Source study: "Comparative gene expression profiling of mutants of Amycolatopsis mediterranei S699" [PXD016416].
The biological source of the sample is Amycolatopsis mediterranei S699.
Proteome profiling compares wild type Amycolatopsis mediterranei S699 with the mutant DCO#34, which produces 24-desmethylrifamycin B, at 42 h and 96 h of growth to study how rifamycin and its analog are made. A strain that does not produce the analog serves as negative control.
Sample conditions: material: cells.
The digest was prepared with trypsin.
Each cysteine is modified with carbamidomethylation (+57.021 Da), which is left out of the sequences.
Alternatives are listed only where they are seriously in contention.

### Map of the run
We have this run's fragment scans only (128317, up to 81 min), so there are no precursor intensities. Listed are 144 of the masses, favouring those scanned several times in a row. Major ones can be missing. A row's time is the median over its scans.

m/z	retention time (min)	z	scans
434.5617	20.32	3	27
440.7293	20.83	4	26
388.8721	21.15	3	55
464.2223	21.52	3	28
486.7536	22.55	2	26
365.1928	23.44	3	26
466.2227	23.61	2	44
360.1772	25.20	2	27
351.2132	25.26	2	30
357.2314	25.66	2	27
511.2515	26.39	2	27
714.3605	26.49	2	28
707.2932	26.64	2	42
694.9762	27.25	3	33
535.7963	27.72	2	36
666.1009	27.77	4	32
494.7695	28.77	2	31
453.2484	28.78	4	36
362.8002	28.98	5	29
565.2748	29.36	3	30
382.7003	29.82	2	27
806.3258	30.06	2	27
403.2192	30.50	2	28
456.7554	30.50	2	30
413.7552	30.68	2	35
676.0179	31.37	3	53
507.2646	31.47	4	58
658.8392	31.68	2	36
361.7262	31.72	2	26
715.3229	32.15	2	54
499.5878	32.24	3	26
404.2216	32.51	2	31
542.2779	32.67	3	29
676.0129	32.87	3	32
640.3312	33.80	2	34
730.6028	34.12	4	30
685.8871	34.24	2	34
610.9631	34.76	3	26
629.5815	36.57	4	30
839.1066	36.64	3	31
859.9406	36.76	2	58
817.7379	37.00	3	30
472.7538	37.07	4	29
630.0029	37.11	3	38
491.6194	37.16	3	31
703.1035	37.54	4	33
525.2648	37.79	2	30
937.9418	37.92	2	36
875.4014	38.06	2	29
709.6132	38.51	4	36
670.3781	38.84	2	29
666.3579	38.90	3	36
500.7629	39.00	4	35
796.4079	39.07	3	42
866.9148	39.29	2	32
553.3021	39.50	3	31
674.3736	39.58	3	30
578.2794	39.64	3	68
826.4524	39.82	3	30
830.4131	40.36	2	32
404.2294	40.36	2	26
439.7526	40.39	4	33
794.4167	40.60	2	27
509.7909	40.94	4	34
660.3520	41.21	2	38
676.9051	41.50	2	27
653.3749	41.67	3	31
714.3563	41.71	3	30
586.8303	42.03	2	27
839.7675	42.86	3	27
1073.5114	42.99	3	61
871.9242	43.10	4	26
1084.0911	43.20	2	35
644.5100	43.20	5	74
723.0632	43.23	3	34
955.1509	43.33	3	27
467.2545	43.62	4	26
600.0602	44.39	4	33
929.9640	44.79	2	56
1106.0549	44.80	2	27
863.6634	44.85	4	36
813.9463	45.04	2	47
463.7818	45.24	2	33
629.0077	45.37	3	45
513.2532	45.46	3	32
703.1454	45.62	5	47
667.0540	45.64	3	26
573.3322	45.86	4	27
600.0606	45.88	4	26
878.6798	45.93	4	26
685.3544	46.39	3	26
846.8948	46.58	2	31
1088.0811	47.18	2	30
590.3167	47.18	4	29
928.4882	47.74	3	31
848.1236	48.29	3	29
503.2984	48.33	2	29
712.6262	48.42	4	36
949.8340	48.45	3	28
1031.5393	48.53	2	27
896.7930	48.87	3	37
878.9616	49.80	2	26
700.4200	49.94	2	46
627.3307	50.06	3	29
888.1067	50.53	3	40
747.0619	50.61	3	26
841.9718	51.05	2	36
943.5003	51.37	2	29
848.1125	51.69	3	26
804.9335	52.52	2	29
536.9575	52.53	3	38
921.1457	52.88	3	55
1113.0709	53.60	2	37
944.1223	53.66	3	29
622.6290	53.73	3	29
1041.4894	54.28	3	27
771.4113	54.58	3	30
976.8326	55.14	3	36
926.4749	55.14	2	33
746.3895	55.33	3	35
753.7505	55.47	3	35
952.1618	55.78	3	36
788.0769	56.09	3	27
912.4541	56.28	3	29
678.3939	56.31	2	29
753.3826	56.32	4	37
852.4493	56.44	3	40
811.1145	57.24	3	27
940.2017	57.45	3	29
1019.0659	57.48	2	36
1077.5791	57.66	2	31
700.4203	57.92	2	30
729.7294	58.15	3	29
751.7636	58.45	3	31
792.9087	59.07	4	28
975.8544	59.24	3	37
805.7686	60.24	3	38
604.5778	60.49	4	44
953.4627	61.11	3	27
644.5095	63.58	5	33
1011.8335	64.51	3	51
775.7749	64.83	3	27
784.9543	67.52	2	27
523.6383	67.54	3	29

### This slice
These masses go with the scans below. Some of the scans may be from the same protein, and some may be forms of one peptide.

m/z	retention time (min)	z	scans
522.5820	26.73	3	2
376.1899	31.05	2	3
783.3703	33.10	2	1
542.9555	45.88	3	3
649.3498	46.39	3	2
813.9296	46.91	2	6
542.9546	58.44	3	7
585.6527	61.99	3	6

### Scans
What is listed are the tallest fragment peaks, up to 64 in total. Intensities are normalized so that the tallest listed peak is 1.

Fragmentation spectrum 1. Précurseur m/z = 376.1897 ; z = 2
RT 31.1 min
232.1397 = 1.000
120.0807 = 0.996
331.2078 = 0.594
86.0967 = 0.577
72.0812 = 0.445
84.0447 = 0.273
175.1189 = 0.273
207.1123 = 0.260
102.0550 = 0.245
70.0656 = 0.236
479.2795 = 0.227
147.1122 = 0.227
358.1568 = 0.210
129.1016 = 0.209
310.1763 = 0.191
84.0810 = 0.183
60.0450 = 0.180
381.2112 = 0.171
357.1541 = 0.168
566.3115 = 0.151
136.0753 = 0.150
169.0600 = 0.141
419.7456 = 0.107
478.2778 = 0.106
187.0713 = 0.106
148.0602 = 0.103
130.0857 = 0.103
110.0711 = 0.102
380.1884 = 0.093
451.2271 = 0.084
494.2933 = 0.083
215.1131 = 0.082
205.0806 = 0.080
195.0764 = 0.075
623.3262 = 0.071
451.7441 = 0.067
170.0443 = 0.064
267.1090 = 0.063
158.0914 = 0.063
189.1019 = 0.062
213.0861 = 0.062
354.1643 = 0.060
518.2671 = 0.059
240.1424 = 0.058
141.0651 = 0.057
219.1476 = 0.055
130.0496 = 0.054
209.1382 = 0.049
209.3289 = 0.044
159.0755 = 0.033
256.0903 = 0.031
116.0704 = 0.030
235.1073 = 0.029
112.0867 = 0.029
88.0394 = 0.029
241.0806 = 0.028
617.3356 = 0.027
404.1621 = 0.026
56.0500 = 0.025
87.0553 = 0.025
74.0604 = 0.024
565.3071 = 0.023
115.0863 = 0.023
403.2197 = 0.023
Match: EGSFVGR [99%]
Protein: cytochrome-c oxidase (RAM_11170, A0A9R0U7J3)
What each peak is: y2 (232.1397) | immonium F (120.0807) | y3 (331.2078) | immonium V (72.0812) | immonium E-H2O (84.0447) | y1 (175.1189) | SF-CO internal (207.1123) | a1 (102.0550) | immonium S (60.0450) | b2-H2O (169.0600) | y4 (478.2778) | b2 (187.0713) | y2-NH3 (215.1131) | y1-NH3 (158.0914) | a2 (159.0755) | b3-H2O (256.0903) | SF internal (235.1073) | immonium R-NH3 (112.0867) | y5 (565.3071)

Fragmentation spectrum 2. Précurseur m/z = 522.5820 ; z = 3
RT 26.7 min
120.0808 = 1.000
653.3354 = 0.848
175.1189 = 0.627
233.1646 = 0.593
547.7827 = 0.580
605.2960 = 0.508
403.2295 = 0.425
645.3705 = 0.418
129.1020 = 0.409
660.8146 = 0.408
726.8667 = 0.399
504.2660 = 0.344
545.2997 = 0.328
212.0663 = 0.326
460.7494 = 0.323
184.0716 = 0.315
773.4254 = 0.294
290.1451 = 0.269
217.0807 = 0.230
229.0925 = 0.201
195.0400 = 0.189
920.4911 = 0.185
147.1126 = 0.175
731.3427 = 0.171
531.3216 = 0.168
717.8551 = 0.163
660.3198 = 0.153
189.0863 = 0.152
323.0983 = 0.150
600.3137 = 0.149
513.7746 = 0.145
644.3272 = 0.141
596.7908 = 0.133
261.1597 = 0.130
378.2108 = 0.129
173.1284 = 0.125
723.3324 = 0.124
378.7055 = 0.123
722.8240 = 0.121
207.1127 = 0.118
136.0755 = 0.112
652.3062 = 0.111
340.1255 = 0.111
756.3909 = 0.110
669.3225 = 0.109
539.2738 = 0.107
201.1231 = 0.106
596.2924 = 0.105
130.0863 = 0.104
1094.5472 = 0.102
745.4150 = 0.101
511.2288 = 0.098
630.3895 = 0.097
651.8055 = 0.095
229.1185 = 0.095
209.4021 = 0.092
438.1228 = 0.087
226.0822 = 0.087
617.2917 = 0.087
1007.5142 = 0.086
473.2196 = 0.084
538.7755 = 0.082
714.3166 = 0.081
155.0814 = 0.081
Match: NNQDSSFQNKIDR [99%]
Protein: cytochrome-c oxidase (RAM_11170, A0A9R0U7J3)
What each peak is: immonium F (120.0808) | y1 (175.1189) | y9^2+ (547.7827) | y10^2+ (605.2960) | y3 (403.2295) | y5 (645.3705) | y11-NH3^2+ (660.8146) | y8^2+ (504.2660) | b2-NH3 (212.0663) | y7^2+ (460.7494) | y6 (773.4254) | y2 (290.1451) | b2 (229.0925) | y7 (920.4911) | y4 (531.3216) | y11-H2O^2+ (660.3198) | y10-H2O^2+ 13C (596.7908) | y6-H2O^2+ (378.2108) | y6-NH3^2+ (378.7055) | b3-NH3 (340.1255) | y6-NH3 (756.3909) | y11^2+ (669.3225) | y9-NH3^2+ (539.2738) | ID-CO internal (201.1231) | y10-H2O^2+ (596.2924) | y9 (1094.5472) | ID internal (229.1185) | y8 (1007.5142) | y9-H2O^2+ (538.7755)

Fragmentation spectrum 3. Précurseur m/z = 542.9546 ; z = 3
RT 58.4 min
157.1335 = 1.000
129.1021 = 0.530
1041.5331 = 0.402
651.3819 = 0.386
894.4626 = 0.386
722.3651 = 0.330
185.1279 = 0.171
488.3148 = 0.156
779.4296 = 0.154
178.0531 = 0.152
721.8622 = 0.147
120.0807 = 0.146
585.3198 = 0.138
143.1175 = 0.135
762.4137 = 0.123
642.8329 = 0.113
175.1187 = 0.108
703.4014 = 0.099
Match: ALSADKFDQYLSLR [99%]
Protein: cytochrome-c oxidase (RAM_11170, A0A9R0U7J3)
What each peak is: a2 (157.1335) | y8 (1041.5331) | y5 (651.3819) | y7 (894.4626) | b2 (185.1279) | y4 (488.3148) | y6 (779.4296) | y12^2+ (721.8622) | immonium F (120.0807) | y9^2+ (585.3198) | y6-NH3 (762.4137) | y10^2+ (642.8329) | y1 (175.1187)

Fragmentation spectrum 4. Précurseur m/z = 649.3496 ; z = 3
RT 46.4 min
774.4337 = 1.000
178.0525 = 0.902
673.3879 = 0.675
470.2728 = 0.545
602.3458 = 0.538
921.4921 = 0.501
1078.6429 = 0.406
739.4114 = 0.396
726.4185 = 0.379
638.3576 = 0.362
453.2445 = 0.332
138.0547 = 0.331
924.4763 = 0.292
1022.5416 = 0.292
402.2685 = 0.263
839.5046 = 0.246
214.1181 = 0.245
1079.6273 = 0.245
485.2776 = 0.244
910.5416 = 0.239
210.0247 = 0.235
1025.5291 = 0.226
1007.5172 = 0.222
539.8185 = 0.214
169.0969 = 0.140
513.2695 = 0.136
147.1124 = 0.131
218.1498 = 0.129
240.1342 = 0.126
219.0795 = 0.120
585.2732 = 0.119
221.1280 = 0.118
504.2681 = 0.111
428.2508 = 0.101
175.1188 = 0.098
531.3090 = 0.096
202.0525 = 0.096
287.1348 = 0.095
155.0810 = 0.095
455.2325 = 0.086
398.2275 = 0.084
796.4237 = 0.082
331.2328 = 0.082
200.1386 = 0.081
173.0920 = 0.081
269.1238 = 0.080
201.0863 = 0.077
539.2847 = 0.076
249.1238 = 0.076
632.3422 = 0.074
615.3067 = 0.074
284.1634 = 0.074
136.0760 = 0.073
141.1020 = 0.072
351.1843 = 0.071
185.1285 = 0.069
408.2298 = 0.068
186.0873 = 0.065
Match: KQVNPATGQTFTAAEALAK [99%]
Protein: cytochrome-c oxidase (RAM_11170, A0A9R0U7J3)
What each peak is: y8 (774.4337) | y7 (673.3879) | b4 (470.2728) | y6 (602.3458) | y9 (921.4921) | b7 (739.4114) | b6 (638.3576) | b4-NH3 (453.2445) | b9 (924.4763) | y10 (1022.5416) | y4 (402.2685) | VN internal (214.1181) | b10 (1025.5291) | b10-H2O (1007.5172) | PA internal (169.0969) | b10^2+ (513.2695) | y1 (147.1124) | y2 (218.1498) | b2-NH3 (240.1342) | TF-CO internal (221.1280) | b10-H2O^2+ (504.2681) | y5 (531.3090) | TGQ internal (287.1348) | AT-H2O internal (155.0810) | b8 (796.4237) | y3 (331.2328) | y2-H2O (200.1386) | AT internal (173.0920) | TGQ-H2O internal (269.1238) | AE internal (201.0863) | TF internal (249.1238) | b5^2+ (284.1634) | PA-CO internal (141.1020) | AL internal (185.1285) | GQ internal (186.0873)

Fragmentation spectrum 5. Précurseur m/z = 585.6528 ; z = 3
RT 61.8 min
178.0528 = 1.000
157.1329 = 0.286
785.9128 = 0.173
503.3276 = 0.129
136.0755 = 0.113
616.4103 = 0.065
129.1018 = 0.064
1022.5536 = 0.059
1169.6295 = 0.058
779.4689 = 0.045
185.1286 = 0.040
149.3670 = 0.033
Compared with scan 3, the neutral mass is about 128.09 Da heavier. The peaks in common include that scan's b2. Shifted by that mass, divided by the ion's charge: that scan's y4 to 616.4103 (y5 here), y5 to 779.4689 (y6 here), y7 to 1022.5536 (y8 here), y8 to 1169.6295 (y9 here), y12^2+ to 785.9128 (y13^2+ here).
Match: ALSADKFDQYLSLRK [90%]
Protein: cytochrome-c oxidase (RAM_11170, A0A9R0U7J3)
What each peak is: a2 (157.1329) | y13^2+ (785.9128) | y4 (503.3276) | immonium Y (136.0755) | y5 (616.4103) | y1-H2O (129.1018) | y8 (1022.5536) | y9 (1169.6295) | y6 (779.4689) | b2 (185.1286)

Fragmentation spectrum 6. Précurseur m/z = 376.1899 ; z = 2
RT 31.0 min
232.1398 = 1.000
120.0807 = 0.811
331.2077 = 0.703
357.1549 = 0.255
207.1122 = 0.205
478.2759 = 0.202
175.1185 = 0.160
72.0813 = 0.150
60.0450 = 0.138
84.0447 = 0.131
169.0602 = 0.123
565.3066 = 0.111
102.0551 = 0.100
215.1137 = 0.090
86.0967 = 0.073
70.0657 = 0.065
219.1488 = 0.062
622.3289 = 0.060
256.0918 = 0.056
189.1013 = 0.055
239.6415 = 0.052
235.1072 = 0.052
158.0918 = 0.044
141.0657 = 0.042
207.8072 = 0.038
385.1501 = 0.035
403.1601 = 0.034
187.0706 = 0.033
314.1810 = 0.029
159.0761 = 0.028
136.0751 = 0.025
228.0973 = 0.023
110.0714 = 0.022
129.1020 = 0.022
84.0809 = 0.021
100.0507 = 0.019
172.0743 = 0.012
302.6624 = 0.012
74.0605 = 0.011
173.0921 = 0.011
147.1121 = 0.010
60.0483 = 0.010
The same precursor as scan 1 and at about the same time. Shared peaks include scan 1's b2, y1, y2, y3, y4 and y5.
Match: EGSFVGR [99%]
Protein: cytochrome-c oxidase (RAM_11170, A0A9R0U7J3)
What each peak is: y2 (232.1398) | immonium F (120.0807) | y3 (331.2077) | SF-CO internal (207.1122) | y4 (478.2759) | y1 (175.1185) | immonium V (72.0813) | immonium S (60.0450) | immonium E-H2O (84.0447) | b2-H2O (169.0602) | y5 (565.3066) | a1 (102.0551) | y2-NH3 (215.1137) | y6 (622.3289) | b3-H2O (256.0918) | y4^2+ (239.6415) | SF internal (235.1072) | y1-NH3 (158.0918) | b4-H2O (403.1601) | b2 (187.0706) | y3-NH3 (314.1810) | a2 (159.0761) | y6-H2O^2+ (302.6624)

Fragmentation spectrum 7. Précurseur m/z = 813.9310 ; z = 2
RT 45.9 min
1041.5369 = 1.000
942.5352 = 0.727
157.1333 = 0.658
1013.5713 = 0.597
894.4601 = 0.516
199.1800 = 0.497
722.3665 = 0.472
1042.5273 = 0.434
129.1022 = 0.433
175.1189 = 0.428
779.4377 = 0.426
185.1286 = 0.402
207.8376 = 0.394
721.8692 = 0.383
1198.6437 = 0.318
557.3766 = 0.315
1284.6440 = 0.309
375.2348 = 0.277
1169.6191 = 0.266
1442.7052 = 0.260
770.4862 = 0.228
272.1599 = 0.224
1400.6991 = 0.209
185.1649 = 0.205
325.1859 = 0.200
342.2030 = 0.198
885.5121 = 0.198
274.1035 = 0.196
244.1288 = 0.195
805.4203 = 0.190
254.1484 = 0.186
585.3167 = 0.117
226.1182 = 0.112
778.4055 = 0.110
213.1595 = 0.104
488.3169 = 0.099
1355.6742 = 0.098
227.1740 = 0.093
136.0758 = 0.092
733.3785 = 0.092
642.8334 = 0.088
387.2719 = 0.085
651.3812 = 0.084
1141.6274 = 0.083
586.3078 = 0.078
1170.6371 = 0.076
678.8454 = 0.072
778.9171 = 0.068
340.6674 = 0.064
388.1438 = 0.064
Same neutral mass as scan 3, at another charge, but 13 min earlier. The peaks in common include that scan's y4, y5, y6, y7, y8, y9^2+, y10^2+ and y12^2+.
Match: ALSADKFDQYLSLR [99%]
Protein: cytochrome-c oxidase (RAM_11170, A0A9R0U7J3)
What each peak is: y8 (1041.5369) | a2 (157.1333) | y7 (894.4601) | y12^2+ 13C (722.3665) | y1 (175.1189) | y6 (779.4377) | b2 (185.1286) | y12^2+ (721.8692) | y10 (1284.6440) | y3 (375.2348) | y9 (1169.6191) | y12 (1442.7052) | b3 (272.1599) | b4-H2O (325.1859) | SAD internal (274.1035) | DK internal (244.1288) | p-NH3^2+ (805.4203) | b3-H2O (254.1484) | y9^2+ (585.3167) | y13^2+ (778.4055) | y4 (488.3169) | y11 (1355.6742) | immonium Y (136.0758) | b7 (733.3785) | y10^2+ (642.8334) | y5 (651.3812) | b6 (586.3078)
Probably co-isolated: LLDSGQAGDNVGLLVR/2 at m/z 813.94, with b2 (227.1740) | b3 (342.2030) | y3 (387.2719) | y5 (557.3766) | y7 (770.4862) | y8 (885.5121) | y9 (942.5352) | y10 (1013.5713) | y11 (1141.6274) | y12 (1198.6437) | y14 (1400.6991)

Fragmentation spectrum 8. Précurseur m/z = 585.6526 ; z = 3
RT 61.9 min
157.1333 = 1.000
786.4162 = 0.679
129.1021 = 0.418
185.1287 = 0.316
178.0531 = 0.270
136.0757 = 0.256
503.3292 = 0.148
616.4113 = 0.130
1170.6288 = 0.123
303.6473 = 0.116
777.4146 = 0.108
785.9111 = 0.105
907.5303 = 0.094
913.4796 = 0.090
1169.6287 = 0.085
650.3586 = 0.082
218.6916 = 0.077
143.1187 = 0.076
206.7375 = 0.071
The same precursor as scan 5 and at about the same time. Recurring here: that scan's b2, y4, y5, y9 and y13^2+.
Match: ALSADKFDQYLSLRK [90%]
Protein: cytochrome-c oxidase (RAM_11170, A0A9R0U7J3)
What each peak is: a2 (157.1333) | y1-H2O (129.1021) | b2 (185.1287) | immonium Y (136.0757) | y4 (503.3292) | y5 (616.4113) | y9 13C (1170.6288) | y13^2+ (785.9111) | y7 (907.5303) | y9 (1169.6287)

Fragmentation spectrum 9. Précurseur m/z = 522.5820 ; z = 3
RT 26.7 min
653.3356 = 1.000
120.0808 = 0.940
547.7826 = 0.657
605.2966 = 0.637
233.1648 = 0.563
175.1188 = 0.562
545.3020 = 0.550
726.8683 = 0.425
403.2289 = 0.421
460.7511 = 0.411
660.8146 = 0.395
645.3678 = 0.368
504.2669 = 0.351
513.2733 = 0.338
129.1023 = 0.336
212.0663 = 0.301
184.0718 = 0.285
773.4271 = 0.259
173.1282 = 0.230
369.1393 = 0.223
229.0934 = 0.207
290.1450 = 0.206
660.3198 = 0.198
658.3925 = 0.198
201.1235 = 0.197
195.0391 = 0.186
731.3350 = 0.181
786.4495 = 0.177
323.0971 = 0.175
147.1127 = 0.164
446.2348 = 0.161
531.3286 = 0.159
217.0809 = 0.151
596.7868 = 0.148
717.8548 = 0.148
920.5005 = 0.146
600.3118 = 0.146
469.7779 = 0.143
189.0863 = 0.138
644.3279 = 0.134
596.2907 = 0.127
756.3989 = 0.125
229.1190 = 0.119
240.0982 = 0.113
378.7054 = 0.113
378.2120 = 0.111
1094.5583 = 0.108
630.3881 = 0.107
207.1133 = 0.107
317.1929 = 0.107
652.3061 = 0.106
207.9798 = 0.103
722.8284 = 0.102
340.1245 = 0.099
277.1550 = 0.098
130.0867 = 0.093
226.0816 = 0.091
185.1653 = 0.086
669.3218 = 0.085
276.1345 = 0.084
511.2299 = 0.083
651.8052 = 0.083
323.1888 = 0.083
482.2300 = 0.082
Same precursor as scan 2 and at about the same time. The peaks in common include that scan's y6, y7, y7^2+, y8^2+, y9, y9^2+, y10^2+ and y11^2+.
Match: NNQDSSFQNKIDR [99%]
Protein: cytochrome-c oxidase (RAM_11170, A0A9R0U7J3)
What each peak is: immonium F (120.0808) | y9^2+ (547.7826) | y10^2+ (605.2966) | y1 (175.1188) | y3 (403.2289) | y7^2+ (460.7511) | y11-NH3^2+ (660.8146) | y5 (645.3678) | y8^2+ (504.2669) | b2-NH3 (212.0663) | y6 (773.4271) | b2 (229.0934) | y2 (290.1450) | y11-H2O^2+ (660.3198) | ID-CO internal (201.1235) | y4 (531.3286) | y10-NH3^2+ (596.7868) | y7 (920.5005) | y10-H2O^2+ (596.2907) | y6-NH3 (756.3989) | ID internal (229.1190) | y6-NH3^2+ (378.7054) | y6-H2O^2+ (378.2120) | y9 (1094.5583) | b3-NH3 (340.1245) | y11^2+ (669.3218) | FQ internal (276.1345) | y5^2+ (323.1888)

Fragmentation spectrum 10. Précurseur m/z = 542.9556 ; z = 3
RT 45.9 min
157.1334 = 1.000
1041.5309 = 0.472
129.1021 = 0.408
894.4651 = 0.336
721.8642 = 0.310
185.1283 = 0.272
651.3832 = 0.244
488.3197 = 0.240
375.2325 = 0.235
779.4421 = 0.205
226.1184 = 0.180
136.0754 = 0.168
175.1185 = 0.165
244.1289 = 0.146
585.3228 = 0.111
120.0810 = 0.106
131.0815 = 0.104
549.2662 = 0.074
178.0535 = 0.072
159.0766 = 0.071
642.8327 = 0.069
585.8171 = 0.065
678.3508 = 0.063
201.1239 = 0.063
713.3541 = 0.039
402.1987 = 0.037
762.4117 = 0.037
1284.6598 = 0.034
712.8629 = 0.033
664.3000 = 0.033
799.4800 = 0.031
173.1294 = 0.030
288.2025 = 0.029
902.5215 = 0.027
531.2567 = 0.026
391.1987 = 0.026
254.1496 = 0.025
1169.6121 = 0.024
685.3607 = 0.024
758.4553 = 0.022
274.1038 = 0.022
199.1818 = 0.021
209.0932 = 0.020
The same neutral mass as scan 7, in a different charge state and at about the same time. Shared peaks include that scan's y5, y6, y7, y8, y9^2+, y10, y10^2+ and y12^2+.
Match: ALSADKFDQYLSLR [99%]
Protein: cytochrome-c oxidase (RAM_11170, A0A9R0U7J3)
What each peak is: a2 (157.1334) | y8 (1041.5309) | y7 (894.4651) | y12^2+ (721.8642) | b2 (185.1283) | y5 (651.3832) | y4 (488.3197) | y3 (375.2325) | y6 (779.4421) | immonium Y (136.0754) | y1 (175.1185) | DK internal (244.1289) | y9^2+ (585.3228) | immonium F (120.0810) | SA-CO internal (131.0815) | SA internal (159.0766) | y10^2+ (642.8327) | y11^2+ (678.3508) | LS internal (201.1239) | y12-NH3^2+ (713.3541) | SADK internal (402.1987) | y6-NH3 (762.4117) | y10 (1284.6598) | y12-H2O^2+ (712.8629) | LS-CO internal (173.1294) | y2 (288.2025) | DKF internal (391.1987) | b3-H2O (254.1496) | SAD internal (274.1038)

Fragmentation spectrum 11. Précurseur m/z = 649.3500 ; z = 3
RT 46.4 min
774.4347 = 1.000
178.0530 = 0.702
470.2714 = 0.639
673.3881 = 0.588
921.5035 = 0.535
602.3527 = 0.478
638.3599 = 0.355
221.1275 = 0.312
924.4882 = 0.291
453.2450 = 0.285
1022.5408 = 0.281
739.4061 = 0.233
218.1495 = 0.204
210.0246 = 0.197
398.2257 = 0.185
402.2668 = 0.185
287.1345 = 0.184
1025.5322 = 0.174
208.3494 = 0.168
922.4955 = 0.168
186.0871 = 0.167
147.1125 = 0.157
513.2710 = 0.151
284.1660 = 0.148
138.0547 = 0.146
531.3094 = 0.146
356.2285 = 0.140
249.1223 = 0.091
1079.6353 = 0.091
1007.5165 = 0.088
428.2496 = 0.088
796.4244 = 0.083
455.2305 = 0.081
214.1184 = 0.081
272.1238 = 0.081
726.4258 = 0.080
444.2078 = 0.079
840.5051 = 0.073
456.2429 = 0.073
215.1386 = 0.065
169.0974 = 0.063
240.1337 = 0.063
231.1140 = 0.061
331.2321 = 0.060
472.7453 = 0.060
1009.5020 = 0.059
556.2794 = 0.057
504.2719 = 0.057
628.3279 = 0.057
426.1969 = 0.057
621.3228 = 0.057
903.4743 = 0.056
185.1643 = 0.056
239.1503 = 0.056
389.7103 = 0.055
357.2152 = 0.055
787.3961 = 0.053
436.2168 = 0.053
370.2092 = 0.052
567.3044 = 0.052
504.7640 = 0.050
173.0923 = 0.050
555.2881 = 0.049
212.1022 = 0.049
The same precursor as scan 4 and at about the same time. Recurring here: scan 4's y3, y4, y5, y6, y7, y8, y9 and y10.
Match: KQVNPATGQTFTAAEALAK [99%]
Protein: cytochrome-c oxidase (RAM_11170, A0A9R0U7J3)
What each peak is: y8 (774.4347) | b4 (470.2714) | y7 (673.3881) | y9 (921.5035) | y6 (602.3527) | b6 (638.3599) | TF-CO internal (221.1275) | b9 (924.4882) | b4-NH3 (453.2450) | y10 (1022.5408) | b7 (739.4061) | y2 (218.1495) | y4 (402.2668) | TGQ internal (287.1345) | b10 (1025.5322) | GQ internal (186.0871) | y1 (147.1125) | b10^2+ (513.2710) | b5^2+ (284.1660) | y5 (531.3094) | b3 (356.2285) | TF internal (249.1223) | b10-H2O (1007.5165) | b8 (796.4244) | VN internal (214.1184) | AAE internal (272.1238) | PA internal (169.0974) | b2-NH3 (240.1337) | TF-H2O internal (231.1140) | y3 (331.2321) | b10-H2O^2+ (504.2719) | b12-H2O^2+ (628.3279) | b2-H2O (239.1503) | b8-H2O^2+ (389.7103) | y16-NH3^2+ (787.3961) | b7^2+ (370.2092) | b10-NH3^2+ (504.7640) | AT internal (173.0923) | NP internal (212.1022)

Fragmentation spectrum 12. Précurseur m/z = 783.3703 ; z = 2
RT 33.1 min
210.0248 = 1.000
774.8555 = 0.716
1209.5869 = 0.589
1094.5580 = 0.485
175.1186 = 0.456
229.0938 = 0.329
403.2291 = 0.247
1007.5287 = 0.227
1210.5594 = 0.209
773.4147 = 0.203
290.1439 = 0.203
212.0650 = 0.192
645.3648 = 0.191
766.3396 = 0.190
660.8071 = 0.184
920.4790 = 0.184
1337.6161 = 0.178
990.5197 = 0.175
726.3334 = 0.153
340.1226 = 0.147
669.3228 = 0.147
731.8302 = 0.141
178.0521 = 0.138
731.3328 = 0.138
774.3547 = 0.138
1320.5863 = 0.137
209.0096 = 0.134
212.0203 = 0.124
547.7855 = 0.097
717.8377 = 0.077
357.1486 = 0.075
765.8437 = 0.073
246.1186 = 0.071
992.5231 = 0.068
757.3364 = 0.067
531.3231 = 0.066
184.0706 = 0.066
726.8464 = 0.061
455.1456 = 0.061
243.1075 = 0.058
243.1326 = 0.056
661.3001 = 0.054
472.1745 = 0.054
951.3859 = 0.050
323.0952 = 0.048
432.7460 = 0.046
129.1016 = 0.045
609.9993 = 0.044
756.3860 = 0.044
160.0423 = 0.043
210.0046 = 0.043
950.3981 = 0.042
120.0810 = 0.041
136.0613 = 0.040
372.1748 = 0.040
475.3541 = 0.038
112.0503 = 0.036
Same neutral mass as scan 2, in a different charge state, but 6 min later. Recurring here: scan 2's y4, y5, y6, y7, y8, y9, y9^2+ and y11^2+.
Match: NNQDSSFQNKIDR [99%]
Protein: cytochrome-c oxidase (RAM_11170, A0A9R0U7J3)
What each peak is: p-NH3^2+ (774.8555) | y10 (1209.5869) | y9 (1094.5580) | y1 (175.1186) | b2 (229.0938) | y3 (403.2291) | y8 (1007.5287) | y6 (773.4147) | y2 (290.1439) | b2-NH3 (212.0650) | y5 (645.3648) | y11-NH3^2+ (660.8071) | y7 (920.4790) | y8-NH3 (990.5197) | y12^2+ (726.3334) | b3-NH3 (340.1226) | y11^2+ (669.3228) | p-H2O^2+ (774.3547) | y9^2+ (547.7855) | y12-NH3^2+ (717.8377) | b3 (357.1486) | y4 (531.3231) | b4-NH3 (455.1456) | NQ internal (243.1075) | b4 (472.1745) | y6-NH3 (756.3860) | immonium F (120.0810)

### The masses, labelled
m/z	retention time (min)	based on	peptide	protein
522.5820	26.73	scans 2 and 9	NNQDSSFQNKIDR	cytochrome-c oxidase (A0A9R0U7J3)
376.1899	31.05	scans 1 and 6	EGSFVGR	cytochrome-c oxidase (A0A9R0U7J3)
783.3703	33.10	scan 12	NNQDSSFQNKIDR	cytochrome-c oxidase (A0A9R0U7J3)
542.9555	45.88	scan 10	ALSADKFDQYLSLR	cytochrome-c oxidase (A0A9R0U7J3)
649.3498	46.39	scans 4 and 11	KQVNPATGQTFTAAEALAK	cytochrome-c oxidase (A0A9R0U7J3)
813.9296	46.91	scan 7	ALSADKFDQYLSLR	cytochrome-c oxidase (A0A9R0U7J3)
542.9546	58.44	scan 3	ALSADKFDQYLSLR	cytochrome-c oxidase (A0A9R0U7J3)
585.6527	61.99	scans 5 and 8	ALSADKFDQYLSLRK	cytochrome-c oxidase (A0A9R0U7J3)

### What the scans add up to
- Scans 1, 2, 3, 4, 5, 6, 7, 8, 9, 10, 11 and 12: 5 peptides of cytochrome-c oxidase (RAM_11170, A0A9R0U7J3). These scans cover residues 217-236 and 254-286 of its 314 residues.